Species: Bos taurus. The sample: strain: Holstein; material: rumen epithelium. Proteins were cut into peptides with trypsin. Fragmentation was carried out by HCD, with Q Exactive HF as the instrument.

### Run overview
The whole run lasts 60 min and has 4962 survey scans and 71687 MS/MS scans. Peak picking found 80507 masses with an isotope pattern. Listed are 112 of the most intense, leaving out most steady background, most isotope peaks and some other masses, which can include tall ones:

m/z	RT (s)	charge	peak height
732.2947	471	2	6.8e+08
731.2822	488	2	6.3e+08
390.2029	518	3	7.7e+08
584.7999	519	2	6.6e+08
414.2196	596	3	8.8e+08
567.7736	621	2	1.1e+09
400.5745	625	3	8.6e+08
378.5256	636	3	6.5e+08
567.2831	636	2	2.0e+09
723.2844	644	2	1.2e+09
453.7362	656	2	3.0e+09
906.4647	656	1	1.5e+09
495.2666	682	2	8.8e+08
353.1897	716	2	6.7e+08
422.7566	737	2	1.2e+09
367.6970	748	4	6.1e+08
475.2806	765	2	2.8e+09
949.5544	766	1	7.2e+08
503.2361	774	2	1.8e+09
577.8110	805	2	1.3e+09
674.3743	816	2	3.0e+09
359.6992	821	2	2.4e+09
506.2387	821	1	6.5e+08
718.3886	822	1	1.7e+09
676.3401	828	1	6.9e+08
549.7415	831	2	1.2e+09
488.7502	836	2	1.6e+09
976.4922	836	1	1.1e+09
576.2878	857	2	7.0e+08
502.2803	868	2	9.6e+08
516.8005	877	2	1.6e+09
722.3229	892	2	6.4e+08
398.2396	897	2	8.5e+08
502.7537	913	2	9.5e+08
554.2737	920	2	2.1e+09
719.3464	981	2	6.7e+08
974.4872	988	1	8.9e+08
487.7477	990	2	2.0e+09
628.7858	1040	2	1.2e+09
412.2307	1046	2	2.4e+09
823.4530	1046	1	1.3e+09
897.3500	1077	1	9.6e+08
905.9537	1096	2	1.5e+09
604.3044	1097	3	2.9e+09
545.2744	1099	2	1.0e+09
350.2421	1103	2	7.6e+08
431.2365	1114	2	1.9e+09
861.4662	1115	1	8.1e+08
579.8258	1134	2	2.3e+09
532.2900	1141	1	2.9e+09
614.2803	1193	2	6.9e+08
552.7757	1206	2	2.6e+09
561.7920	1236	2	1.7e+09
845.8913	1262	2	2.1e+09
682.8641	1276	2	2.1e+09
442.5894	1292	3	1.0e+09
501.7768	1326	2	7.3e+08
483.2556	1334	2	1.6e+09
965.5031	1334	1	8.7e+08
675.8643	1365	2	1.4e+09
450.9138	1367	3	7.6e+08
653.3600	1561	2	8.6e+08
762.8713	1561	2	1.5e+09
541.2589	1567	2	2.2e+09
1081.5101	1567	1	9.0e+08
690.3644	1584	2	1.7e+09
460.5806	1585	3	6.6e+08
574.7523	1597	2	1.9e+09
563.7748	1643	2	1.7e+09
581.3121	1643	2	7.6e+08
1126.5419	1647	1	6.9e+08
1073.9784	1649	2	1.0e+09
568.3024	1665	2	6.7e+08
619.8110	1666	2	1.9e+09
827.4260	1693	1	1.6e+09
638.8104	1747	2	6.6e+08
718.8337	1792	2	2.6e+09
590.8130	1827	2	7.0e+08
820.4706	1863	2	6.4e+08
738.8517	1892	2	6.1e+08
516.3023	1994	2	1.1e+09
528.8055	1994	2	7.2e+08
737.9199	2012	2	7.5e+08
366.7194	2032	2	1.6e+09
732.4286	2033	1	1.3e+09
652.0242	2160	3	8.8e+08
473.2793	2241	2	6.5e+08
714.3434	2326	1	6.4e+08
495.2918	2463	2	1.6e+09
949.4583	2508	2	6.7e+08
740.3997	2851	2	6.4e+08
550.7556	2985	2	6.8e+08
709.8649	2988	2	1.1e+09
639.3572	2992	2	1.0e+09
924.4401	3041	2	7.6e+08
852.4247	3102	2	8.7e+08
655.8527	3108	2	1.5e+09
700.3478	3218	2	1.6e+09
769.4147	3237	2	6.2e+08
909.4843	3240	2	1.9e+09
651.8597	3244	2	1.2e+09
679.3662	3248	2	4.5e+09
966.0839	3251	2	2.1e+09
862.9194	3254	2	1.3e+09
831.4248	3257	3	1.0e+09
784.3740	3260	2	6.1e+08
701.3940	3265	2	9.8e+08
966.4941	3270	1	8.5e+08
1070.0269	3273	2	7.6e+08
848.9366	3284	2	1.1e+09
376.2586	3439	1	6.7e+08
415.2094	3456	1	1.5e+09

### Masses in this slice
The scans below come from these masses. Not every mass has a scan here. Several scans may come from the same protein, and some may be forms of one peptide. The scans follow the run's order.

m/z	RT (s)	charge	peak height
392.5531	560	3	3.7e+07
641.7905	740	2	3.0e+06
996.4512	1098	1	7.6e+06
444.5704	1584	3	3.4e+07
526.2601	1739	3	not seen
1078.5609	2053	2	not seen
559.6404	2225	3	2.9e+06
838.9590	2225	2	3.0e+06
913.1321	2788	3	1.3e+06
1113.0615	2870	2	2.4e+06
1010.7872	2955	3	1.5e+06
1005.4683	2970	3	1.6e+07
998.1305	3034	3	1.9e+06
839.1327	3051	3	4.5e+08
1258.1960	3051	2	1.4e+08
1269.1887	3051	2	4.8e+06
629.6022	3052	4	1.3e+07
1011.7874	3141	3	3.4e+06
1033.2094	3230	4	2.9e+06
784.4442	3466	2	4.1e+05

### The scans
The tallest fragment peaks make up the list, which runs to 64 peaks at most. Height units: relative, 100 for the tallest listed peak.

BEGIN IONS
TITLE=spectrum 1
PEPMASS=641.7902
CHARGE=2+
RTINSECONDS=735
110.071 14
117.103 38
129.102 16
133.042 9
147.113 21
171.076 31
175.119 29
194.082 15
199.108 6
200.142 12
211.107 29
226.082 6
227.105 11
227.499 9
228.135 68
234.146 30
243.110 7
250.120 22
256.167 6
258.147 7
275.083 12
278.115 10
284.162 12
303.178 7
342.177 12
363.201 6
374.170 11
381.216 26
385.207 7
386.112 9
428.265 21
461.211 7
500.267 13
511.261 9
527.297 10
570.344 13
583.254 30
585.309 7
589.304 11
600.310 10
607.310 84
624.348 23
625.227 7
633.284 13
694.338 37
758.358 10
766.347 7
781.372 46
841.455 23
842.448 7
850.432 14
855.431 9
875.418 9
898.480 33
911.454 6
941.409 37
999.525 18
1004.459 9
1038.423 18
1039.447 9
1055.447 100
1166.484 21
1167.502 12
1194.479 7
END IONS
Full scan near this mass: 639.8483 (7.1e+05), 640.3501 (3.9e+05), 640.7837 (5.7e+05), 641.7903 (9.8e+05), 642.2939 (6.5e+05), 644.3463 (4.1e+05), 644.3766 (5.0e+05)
Explained peaks:
m/z 147.113: y1 +K
m/z 234.146: y2 +S
m/z 381.216: y3 +F
m/z 607.310: y5 +PE
m/z 694.338: y6 +S
m/z 781.372: y7 +S
m/z 941.409: y8 +C[Carbamidomethyl]
m/z 1055.447: y9 +N
m/z 228.135: b2 +VQ
m/z 342.177: b3 +N
m/z 129.102: y1-18
m/z 363.201: y3-18
m/z 589.304: y5-18
m/z 1038.423: y9-17
m/z 1166.484: y10-17
m/z 583.254: y10-18(2+)
m/z 211.107: b2-17
m/z 200.142: a2
m/z 633.284: p-17(2+)
m/z 199.108: internal PE-28
m/z 227.105: internal PE
m/z 243.110: internal QN
m/z 275.083: internal NC[Carbamidomethyl]
m/z 374.170: internal PEF
m/z 133.042: imm C(cam)
First choice: VQNC[Carbamidomethyl]SSPEFSK, probability 0.99

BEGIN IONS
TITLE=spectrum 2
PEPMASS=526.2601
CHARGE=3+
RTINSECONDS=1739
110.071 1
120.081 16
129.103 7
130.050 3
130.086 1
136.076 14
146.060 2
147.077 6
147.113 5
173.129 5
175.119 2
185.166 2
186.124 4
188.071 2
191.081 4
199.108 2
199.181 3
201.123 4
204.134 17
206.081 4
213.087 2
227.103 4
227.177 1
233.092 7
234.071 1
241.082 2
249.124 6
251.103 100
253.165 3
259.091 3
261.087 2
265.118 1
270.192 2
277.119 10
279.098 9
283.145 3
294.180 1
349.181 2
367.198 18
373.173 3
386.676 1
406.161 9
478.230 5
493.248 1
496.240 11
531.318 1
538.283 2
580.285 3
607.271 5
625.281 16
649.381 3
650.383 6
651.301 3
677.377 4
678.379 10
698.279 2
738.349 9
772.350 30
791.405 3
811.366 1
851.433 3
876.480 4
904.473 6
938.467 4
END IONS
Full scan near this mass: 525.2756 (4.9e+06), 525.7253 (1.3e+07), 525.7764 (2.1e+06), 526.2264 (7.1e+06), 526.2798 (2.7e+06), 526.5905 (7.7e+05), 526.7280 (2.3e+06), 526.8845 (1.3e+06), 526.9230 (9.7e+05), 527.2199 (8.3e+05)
Explained peaks:
m/z 175.119: y1 +R
m/z 791.405: y6
m/z 904.473: y7 +L
m/z 538.283: y9(2+) +GN
m/z 259.091: b2 +EE
m/z 241.082: b2-18
m/z 120.081: imm F
First choice: EEEIGNLPDKEFR with an M+1 precursor, probability 0.40

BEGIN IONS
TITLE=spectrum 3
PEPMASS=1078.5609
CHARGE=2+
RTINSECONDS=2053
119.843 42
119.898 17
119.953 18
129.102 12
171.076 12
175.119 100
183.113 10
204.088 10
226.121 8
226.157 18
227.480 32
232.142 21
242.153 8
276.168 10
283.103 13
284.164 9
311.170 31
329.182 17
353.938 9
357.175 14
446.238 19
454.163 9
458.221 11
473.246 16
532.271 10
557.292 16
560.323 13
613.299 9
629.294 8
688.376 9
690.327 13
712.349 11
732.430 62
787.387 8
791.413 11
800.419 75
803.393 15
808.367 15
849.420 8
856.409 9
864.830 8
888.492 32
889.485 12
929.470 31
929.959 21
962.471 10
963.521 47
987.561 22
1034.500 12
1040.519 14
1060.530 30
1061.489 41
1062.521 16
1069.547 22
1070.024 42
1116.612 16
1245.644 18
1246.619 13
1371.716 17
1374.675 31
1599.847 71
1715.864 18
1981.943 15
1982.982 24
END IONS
Explained peaks:
m/z 175.119: y1 +R
m/z 276.168: y2 +T
m/z 560.323: y5 +GIN
m/z 688.376: y6 +Q
m/z 888.492: y8 +SL
m/z 987.561: y9 +V
m/z 1116.612: y10 +E
m/z 1245.644: y11 +E
m/z 1374.675: y12 +E
m/z 1599.847: y14 +PK
m/z 800.419: y14(2+)
m/z 329.182: b3 +VTQ
m/z 557.292: b5 +LD
m/z 1040.519: b9
m/z 791.413: y14-18(2+)
m/z 849.420: y15-17(2+)
m/z 183.113: b2-18
m/z 311.170: b3-18
m/z 1069.547: p-18(2+)
m/z 357.175: internal QLD
m/z 712.349: internal PKEEEV
First choice: VTQLDPKEEEVSLQGINTR, probability 0.99

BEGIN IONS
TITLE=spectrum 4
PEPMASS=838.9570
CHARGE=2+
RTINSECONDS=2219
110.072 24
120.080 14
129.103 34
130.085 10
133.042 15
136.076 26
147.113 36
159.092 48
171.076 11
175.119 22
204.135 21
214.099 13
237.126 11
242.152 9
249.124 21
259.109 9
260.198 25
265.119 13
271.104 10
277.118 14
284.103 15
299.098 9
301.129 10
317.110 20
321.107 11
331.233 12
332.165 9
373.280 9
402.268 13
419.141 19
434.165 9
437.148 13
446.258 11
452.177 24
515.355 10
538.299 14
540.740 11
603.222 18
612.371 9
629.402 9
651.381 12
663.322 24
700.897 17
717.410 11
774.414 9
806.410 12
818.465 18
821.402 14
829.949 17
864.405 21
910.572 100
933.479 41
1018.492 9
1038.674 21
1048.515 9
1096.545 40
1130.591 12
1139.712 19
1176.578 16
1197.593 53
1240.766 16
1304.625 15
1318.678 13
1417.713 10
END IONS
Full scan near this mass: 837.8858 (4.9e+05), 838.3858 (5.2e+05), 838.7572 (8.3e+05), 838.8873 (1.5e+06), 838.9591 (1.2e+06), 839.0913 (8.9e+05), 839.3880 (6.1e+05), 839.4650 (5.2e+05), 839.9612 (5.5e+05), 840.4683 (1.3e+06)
Explained peaks:
m/z 147.113: y1 +K
m/z 260.198: y2 +L
m/z 373.280: y3 +I
m/z 629.402: y5 +QQ
m/z 910.572: y8 +PAL
m/z 1038.674: y9 +K
m/z 1139.712: y10 +T
m/z 1240.766: y11 +T
m/z 700.897: y12(2+) +C[Carbamidomethyl]
m/z 277.118: b2 +EF
m/z 437.148: b3 +C[Carbamidomethyl]
m/z 864.405: b7
m/z 1048.515: b9 +AL
m/z 1176.578: b10 +Q
m/z 1304.625: b11 +Q
m/z 1417.713: b12 +I
m/z 129.103: y1-18
m/z 130.085: y1-17
m/z 612.371: y5-17
m/z 259.109: b2-18
m/z 419.141: b3-18
m/z 249.124: a2
m/z 829.949: p-18(2+)
m/z 538.299: internal PALQQ
m/z 651.381: internal PALQQI
m/z 120.080: imm F
m/z 133.042: imm C(cam)
First choice: EFC[Carbamidomethyl]TTKPALQQILK, probability 0.99
Likely co-fragmented peptide: SDGGYTYDTSDLAAIK (2+, m/z 838.88): b4 317.110, y3 331.233, y4 402.268, y5 515.355, y8 818.465

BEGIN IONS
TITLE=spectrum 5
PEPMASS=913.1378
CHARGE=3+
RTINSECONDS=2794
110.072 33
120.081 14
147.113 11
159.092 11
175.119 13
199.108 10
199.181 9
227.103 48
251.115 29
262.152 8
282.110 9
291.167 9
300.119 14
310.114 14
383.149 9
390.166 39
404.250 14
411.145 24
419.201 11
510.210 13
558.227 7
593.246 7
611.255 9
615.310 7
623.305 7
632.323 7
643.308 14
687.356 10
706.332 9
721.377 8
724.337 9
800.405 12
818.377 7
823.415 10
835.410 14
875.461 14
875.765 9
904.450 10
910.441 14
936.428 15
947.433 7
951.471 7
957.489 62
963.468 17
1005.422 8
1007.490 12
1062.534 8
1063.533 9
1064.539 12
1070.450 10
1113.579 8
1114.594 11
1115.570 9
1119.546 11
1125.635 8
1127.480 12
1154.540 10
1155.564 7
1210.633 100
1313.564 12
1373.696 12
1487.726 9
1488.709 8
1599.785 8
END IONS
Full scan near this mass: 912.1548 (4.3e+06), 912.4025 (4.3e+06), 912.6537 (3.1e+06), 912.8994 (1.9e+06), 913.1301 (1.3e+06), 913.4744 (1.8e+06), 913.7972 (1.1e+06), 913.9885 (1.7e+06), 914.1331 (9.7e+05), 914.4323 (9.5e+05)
Explained peaks:
m/z 147.113: y1 +K
m/z 291.167: y3 +GS
m/z 404.250: y4 +I
m/z 1125.635: y10
m/z 1487.726: y13 +SC[Carbamidomethyl]D
m/z 1114.594: y20(2+)
m/z 251.115: b2 +[Acetyl]-AH
m/z 411.145: b3 +C[Carbamidomethyl]
m/z 510.210: b4 +V
m/z 611.255: b5 +T
m/z 724.337: b6 +L
m/z 823.415: b7 +V
m/z 951.471: b8 +Q
m/z 1064.539: b9 +L
m/z 593.246: b5-18
m/z 706.332: b6-18
m/z 383.149: a3
m/z 110.072: imm H
First choice: [Acetyl]-AHC[Carbamidomethyl]VTLVQLSVSC[Carbamidomethyl]DHLIDKDIGSK, probability 0.90
Likely co-fragmented peptide: LLPEYPGVPLDVQEEK (2+, m/z 913.49): y5 632.323, y8 957.489, y10 1113.579, y11 1210.633, y12 1373.696, y14 1599.785

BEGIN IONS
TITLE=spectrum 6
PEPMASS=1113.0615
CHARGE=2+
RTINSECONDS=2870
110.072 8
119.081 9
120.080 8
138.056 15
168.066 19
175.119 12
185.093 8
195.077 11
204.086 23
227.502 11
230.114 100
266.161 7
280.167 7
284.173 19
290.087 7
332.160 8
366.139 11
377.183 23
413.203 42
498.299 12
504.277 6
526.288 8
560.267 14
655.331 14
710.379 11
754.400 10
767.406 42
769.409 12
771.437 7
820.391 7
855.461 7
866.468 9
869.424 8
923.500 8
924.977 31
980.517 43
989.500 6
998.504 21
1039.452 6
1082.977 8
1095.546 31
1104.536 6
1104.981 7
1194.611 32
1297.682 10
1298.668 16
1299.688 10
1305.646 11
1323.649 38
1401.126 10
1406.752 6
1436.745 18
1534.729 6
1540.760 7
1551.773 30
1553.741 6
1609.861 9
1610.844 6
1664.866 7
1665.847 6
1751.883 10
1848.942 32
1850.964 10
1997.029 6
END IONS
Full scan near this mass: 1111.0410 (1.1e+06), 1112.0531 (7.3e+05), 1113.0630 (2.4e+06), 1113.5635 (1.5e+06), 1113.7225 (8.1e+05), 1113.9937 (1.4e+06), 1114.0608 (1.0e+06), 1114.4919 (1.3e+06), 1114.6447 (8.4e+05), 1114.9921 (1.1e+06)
Explained peaks:
m/z 284.173: y2 +HK
m/z 498.299: y4 +TI
m/z 710.379: y6 +PD
m/z 767.406: y7 +G
m/z 866.468: y8 +V
m/z 923.500: y9 +G
m/z 980.517: y10 +G
m/z 1095.546: y11 +D
m/z 1194.611: y12 +V
m/z 1323.649: y13 +E
m/z 1436.745: y14 +I
m/z 1551.773: y15 +D
m/z 1664.866: y16 +L
m/z 1751.883: y17 +S
m/z 1848.942: y18 +P
m/z 924.977: y18(2+)
m/z 998.504: y19(2+) +F
m/z 230.114: b2 +TQ
m/z 377.183: b3 +F
m/z 266.161: y2-18
m/z 1305.646: y13-18
m/z 1534.729: y15-17
m/z 989.500: y19-18(2+)
m/z 1104.536: p-17(2+)
m/z 185.093: internal PS
m/z 332.160: internal FPS
m/z 413.203: internal PSLD
m/z 526.288: internal PSLDI
m/z 655.331: internal PSLDIE
m/z 110.072: imm H
m/z 120.080: imm F
First choice: TQFPSLDIEVDGGVGPDTIHK, probability 0.99

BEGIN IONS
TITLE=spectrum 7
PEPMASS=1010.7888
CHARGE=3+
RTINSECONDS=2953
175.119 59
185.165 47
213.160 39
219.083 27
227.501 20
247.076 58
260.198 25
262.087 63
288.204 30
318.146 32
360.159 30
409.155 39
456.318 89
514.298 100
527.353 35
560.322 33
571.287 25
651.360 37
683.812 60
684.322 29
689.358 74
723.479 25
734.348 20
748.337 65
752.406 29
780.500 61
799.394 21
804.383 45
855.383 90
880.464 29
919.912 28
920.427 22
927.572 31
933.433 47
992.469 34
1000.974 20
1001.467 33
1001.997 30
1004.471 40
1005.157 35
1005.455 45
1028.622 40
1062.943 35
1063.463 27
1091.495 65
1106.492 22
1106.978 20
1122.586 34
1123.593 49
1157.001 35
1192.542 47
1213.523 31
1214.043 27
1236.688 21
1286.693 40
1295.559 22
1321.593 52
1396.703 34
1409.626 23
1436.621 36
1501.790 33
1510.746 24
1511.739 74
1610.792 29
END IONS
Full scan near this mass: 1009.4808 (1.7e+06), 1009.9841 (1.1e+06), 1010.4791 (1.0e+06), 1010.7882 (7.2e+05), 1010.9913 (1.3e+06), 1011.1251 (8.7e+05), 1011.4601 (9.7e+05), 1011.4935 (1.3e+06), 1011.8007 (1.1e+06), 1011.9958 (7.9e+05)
Explained peaks:
m/z 175.119: y1 +R
m/z 560.322: y5
m/z 689.358: y6 +E
m/z 804.383: y7 +D
m/z 933.433: y8 +E
m/z 1004.471: y9 +A
m/z 1091.495: y10 +S
m/z 1192.542: y11 +T
m/z 1321.593: y12 +E
m/z 1436.621: y13 +D
m/z 1062.943: y19(2+)
m/z 1157.001: y21(2+) +TS
m/z 1213.523: y22(2+) +L
m/z 1409.626: y25(2+) +DNY
m/z 213.160: b2 +VL
m/z 185.165: a2
First choice: VLDNYLTSPLPDEVDETSAEDEGISQR and a potassium ion in place of a proton (+37.956 Da), position not fixed by the fragments, probability 0.90

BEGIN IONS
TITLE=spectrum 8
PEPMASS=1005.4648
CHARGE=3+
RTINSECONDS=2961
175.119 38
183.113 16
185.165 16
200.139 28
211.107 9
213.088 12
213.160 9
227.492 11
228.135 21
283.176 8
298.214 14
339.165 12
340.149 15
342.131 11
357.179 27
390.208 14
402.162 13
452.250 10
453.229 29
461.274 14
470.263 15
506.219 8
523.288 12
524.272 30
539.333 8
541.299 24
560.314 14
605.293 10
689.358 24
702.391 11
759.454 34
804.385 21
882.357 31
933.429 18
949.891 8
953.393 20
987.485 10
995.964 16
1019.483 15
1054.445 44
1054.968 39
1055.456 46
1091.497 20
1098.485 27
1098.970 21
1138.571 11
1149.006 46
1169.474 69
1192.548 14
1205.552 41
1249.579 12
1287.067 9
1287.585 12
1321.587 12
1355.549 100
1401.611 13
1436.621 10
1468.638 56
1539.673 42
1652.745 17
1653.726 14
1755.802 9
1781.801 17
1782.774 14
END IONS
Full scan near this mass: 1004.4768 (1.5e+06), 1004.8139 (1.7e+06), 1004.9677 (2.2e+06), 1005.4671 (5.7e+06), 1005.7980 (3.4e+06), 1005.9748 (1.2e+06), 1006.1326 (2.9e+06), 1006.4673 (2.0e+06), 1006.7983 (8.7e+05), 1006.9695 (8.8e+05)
Relative to scan 7, this peptide measures about 15.97 Da lighter. Shared peaks include that scan's y5, y6, y7, y8, y10, y11, y12 and y13. Moved by the same mass, divided by the ion's charge: scan 7's y19(2+) to 1054.968, y21(2+) to 1149.006, y22(2+) to 1205.552, y25(2+) to 1401.611.
Explained peaks:
m/z 175.119: y1 +R
m/z 390.208: y3 +SQ
m/z 560.314: y5 +GI
m/z 689.358: y6 +E
m/z 804.385: y7 +D
m/z 933.429: y8 +E
m/z 1091.497: y10 +SA
m/z 1192.548: y11 +T
m/z 1321.587: y12 +E
m/z 1436.621: y13 +D
m/z 949.891: y17(2+)
m/z 1054.968: y19(2+) +PL
m/z 1098.485: y20(2+) +S
m/z 1149.006: y21(2+) +T
m/z 1205.552: y22(2+) +L
m/z 1287.067: y23(2+) +Y
m/z 1401.611: y25(2+) +DN
m/z 213.160: b2 +VL
m/z 605.293: b5 +DNY
m/z 185.165: a2
First choice: VLDNYLTSPLPDEVDETSAEDEGISQR plus a sodium ion in place of a proton (+21.982 Da), site not determined, probability 0.90

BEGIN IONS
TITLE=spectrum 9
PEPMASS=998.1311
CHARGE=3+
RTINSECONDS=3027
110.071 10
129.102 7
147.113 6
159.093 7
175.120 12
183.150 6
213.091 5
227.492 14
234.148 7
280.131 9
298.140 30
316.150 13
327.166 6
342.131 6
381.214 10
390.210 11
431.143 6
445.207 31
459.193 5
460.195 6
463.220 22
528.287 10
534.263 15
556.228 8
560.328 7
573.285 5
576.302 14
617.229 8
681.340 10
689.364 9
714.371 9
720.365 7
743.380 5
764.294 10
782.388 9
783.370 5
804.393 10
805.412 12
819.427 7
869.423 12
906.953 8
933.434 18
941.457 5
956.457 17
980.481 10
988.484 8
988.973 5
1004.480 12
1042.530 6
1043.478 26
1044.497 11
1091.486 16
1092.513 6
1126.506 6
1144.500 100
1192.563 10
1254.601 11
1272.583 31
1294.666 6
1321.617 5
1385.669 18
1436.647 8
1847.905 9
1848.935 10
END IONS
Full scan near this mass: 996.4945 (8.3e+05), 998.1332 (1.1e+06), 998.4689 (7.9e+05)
Compared with scan 8, the neutral mass is about 22.00 Da lighter. The peaks in common include scan 8's y3, y5, y6, y7, y8, y10, y11 and y13.
Explained peaks:
m/z 175.120: y1 +R
m/z 390.210: y3 +SQ
m/z 560.328: y5 +GI
m/z 689.364: y6 +E
m/z 804.393: y7 +D
m/z 933.434: y8 +E
m/z 1004.480: y9 +A
m/z 1091.486: y10 +S
m/z 1192.563: y11 +T
m/z 1321.617: y12 +E
m/z 1436.647: y13 +D
m/z 819.427: b7
First choice: VLDNYLTSPLPDEVDETSAEDEGISQR, probability 0.90

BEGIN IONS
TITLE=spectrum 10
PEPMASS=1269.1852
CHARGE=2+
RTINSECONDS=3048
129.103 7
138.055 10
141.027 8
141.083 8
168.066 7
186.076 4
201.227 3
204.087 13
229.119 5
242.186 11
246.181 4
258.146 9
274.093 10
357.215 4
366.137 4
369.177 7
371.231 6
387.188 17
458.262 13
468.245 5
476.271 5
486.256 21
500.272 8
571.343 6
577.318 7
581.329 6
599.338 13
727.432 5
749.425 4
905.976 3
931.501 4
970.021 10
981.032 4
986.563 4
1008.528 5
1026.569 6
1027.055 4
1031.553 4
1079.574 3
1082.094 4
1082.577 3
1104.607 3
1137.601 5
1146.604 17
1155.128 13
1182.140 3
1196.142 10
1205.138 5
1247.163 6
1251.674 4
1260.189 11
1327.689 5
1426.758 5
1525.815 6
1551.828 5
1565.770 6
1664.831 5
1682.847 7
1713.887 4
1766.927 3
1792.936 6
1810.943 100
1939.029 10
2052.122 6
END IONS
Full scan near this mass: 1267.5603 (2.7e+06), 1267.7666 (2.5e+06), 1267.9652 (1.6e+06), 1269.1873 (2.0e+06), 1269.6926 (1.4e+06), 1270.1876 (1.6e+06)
Explained peaks: nothing assigned
First choice: no reliable match

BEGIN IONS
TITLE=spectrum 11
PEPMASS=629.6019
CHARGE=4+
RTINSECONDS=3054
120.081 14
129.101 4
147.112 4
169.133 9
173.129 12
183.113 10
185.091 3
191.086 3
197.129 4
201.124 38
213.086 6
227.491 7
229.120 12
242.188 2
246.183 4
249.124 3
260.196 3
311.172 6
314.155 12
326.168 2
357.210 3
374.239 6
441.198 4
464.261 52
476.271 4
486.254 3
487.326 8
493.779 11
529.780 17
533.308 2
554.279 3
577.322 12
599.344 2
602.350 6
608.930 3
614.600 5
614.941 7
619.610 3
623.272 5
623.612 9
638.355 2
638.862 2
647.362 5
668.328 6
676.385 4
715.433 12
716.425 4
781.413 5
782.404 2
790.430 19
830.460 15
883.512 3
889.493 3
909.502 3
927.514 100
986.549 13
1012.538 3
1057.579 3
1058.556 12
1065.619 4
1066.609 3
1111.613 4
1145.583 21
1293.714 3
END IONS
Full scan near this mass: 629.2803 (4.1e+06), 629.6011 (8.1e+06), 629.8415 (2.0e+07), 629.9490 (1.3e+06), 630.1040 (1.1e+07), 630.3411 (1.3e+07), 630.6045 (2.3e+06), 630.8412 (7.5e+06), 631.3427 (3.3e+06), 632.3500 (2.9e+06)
Explained peaks:
m/z 147.112: y1 +K
m/z 246.183: y2 +V
m/z 476.271: y4 +TE
m/z 577.322: y5 +T
m/z 676.385: y6 +V
m/z 790.430: y7 +N
m/z 889.493: y8 +V
m/z 986.549: y9 +P
m/z 493.779: y9(2+)
m/z 1057.579: y10 +A
m/z 229.120: b2 +VE
m/z 486.254: b5 +TGV
m/z 599.344: b6 +L
m/z 1012.538: b10
m/z 1111.613: b11 +V
m/z 129.101: y1-18
m/z 357.210: y3-18
m/z 1293.714: b13-18
m/z 647.362: b13-18(2+)
m/z 201.124: a2
m/z 311.172: internal PVN
m/z 120.081: imm F
First choice: VETGVLKPGMVVTFAPVNVTTEVK, probability 0.99

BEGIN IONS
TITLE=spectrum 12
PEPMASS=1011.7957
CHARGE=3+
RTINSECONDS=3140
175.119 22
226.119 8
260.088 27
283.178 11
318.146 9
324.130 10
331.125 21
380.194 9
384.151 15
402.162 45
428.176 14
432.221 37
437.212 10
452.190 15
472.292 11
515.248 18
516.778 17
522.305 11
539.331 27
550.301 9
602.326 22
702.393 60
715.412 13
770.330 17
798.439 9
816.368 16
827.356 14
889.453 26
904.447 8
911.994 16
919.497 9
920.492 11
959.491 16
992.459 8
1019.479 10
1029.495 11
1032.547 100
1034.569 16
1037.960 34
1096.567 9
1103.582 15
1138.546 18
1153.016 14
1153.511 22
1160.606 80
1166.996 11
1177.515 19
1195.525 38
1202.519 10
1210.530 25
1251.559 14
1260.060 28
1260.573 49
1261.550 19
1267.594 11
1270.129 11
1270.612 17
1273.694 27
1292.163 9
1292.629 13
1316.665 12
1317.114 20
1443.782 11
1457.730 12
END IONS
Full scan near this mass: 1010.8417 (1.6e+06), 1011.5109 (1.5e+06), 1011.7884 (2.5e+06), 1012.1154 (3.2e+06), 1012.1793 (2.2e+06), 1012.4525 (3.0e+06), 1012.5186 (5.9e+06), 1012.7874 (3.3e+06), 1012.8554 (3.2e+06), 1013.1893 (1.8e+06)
Explained peaks: nothing assigned
First choice: no peptide assigned

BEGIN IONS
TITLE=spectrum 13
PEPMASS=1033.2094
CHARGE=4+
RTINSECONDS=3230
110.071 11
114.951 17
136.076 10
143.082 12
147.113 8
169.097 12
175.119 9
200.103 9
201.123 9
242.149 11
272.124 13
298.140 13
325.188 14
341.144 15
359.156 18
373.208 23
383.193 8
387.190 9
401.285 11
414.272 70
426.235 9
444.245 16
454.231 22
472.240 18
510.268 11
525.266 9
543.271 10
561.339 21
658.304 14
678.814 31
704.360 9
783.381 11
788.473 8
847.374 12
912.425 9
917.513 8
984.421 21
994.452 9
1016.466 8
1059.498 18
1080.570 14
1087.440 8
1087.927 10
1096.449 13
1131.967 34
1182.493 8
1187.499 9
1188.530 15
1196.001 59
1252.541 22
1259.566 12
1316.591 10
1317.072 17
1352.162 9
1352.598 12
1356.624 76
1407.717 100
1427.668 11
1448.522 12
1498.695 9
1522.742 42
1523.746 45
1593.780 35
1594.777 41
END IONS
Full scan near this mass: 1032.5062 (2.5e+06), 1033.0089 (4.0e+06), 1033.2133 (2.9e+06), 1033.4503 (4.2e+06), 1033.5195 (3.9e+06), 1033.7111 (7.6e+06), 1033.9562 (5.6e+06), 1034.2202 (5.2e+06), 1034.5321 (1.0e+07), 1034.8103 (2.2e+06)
Explained peaks:
m/z 147.113: y1 +K
m/z 373.208: y3 +PE
m/z 510.268: y4 +H
m/z 783.381: y6 +C[Carbamidomethyl]I
m/z 912.425: y7 +E
m/z 1059.498: y8 +F
m/z 1188.530: y9 +E
m/z 1259.566: y10 +A
m/z 1356.624: y11 +P
m/z 678.814: y11(2+)
m/z 1427.668: y12 +A
m/z 1498.695: y13 +A
m/z 1448.522: b13
m/z 1096.449: b20(2+)
m/z 1131.967: b21(2+) +A
m/z 1196.001: b22(2+) +Q
m/z 1252.541: b23(2+) +L
m/z 383.193: y6-18(2+)
m/z 1087.440: b20-18(2+)
m/z 1187.499: b22-17(2+)
m/z 298.140: internal PAE
m/z 110.071: imm H
m/z 136.076: imm Y
First choice: C[Pyro-carbamidomethyl]SDYDSDGSHDLIGTFHTSLAQLQAAPAEFEC[Carbamidomethyl]IHPEK, probability 0.30

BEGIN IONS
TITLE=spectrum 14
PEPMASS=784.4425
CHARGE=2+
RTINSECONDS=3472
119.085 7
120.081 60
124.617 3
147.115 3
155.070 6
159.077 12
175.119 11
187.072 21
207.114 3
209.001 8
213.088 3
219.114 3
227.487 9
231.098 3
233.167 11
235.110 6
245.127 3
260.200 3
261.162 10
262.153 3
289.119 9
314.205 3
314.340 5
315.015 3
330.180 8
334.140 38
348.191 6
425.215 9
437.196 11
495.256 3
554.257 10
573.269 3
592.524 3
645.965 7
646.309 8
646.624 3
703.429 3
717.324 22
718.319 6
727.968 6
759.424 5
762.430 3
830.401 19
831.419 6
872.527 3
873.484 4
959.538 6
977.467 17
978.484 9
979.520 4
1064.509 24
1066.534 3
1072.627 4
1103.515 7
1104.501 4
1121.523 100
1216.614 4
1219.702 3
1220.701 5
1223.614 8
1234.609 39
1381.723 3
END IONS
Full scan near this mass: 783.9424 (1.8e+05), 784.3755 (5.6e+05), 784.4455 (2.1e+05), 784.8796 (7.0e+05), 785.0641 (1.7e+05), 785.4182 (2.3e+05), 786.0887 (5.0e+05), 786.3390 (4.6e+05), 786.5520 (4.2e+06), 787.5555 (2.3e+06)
Explained peaks: nothing assigned
First choice: unidentified
Part of the spectrum fits: DAFLGSFLYEYSR (2+, m/z 784.37): y1 175.119, b2 187.072, y2 262.153, b3 334.140, y3 425.215, y4 554.257, y5 717.324, y6 830.401, y7 977.467, y8 1064.509, y9 1121.523, y10 1234.609

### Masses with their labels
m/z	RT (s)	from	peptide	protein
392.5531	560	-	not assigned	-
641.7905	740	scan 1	VQNC[Carbamidomethyl]SSPEFSK	CPNE1
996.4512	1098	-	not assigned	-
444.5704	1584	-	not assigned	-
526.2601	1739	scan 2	EEEIGNLPDKEFR with an M+1 precursor (only a guess)	L1 transposable element RRM domain-containing protein (A0ABI0P2I1), if the peptide is right
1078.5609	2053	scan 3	VTQLDPKEEEVSLQGINTR	WASF2
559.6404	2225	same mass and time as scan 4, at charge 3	EFC[Carbamidomethyl]TTKPALQQILK	L1 transposable element RRM domain-containing protein (A0ABI0P2I1)
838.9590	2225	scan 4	EFC[Carbamidomethyl]TTKPALQQILK	L1 transposable element RRM domain-containing protein (A0ABI0P2I1)
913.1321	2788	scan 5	[Acetyl]-AHC[Carbamidomethyl]VTLVQLSVSC[Carbamidomethyl]DHLIDKDIGSK	CPNE1
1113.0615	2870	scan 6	TQFPSLDIEVDGGVGPDTIHK	RPE
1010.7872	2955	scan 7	VLDNYLTSPLPDEVDETSAEDEGISQR plus a potassium ion in place of a proton (+37.956 Da), site not determined	CLIC1
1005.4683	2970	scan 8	VLDNYLTSPLPDEVDETSAEDEGISQR + a sodium ion in place of a proton (+21.982 Da) (site open)	CLIC1
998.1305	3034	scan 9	VLDNYLTSPLPDEVDETSAEDEGISQR	CLIC1
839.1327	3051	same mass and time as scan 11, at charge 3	VETGVLKPGMVVTFAPVNVTTEVK	EEF1A1
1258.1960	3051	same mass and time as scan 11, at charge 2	VETGVLKPGMVVTFAPVNVTTEVK	EEF1A1
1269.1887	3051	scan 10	not assigned	-
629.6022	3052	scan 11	VETGVLKPGMVVTFAPVNVTTEVK	EEF1A1
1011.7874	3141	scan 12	not assigned	-
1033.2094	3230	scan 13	C[Pyro-carbamidomethyl]SDYDSDGSHDLIGTFHTSLAQLQAAPAEFEC[Carbamidomethyl]IHPEK (only a guess)	CPNE1, if the peptide is right
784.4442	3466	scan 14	not assigned	-

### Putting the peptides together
- Scans 1 and 5: 2 peptides of Copine-1 (CPNE1, Q08DB4). These scans cover residues 2-25 and 50-60 of its 537 residues. Scan 13 may belong here too.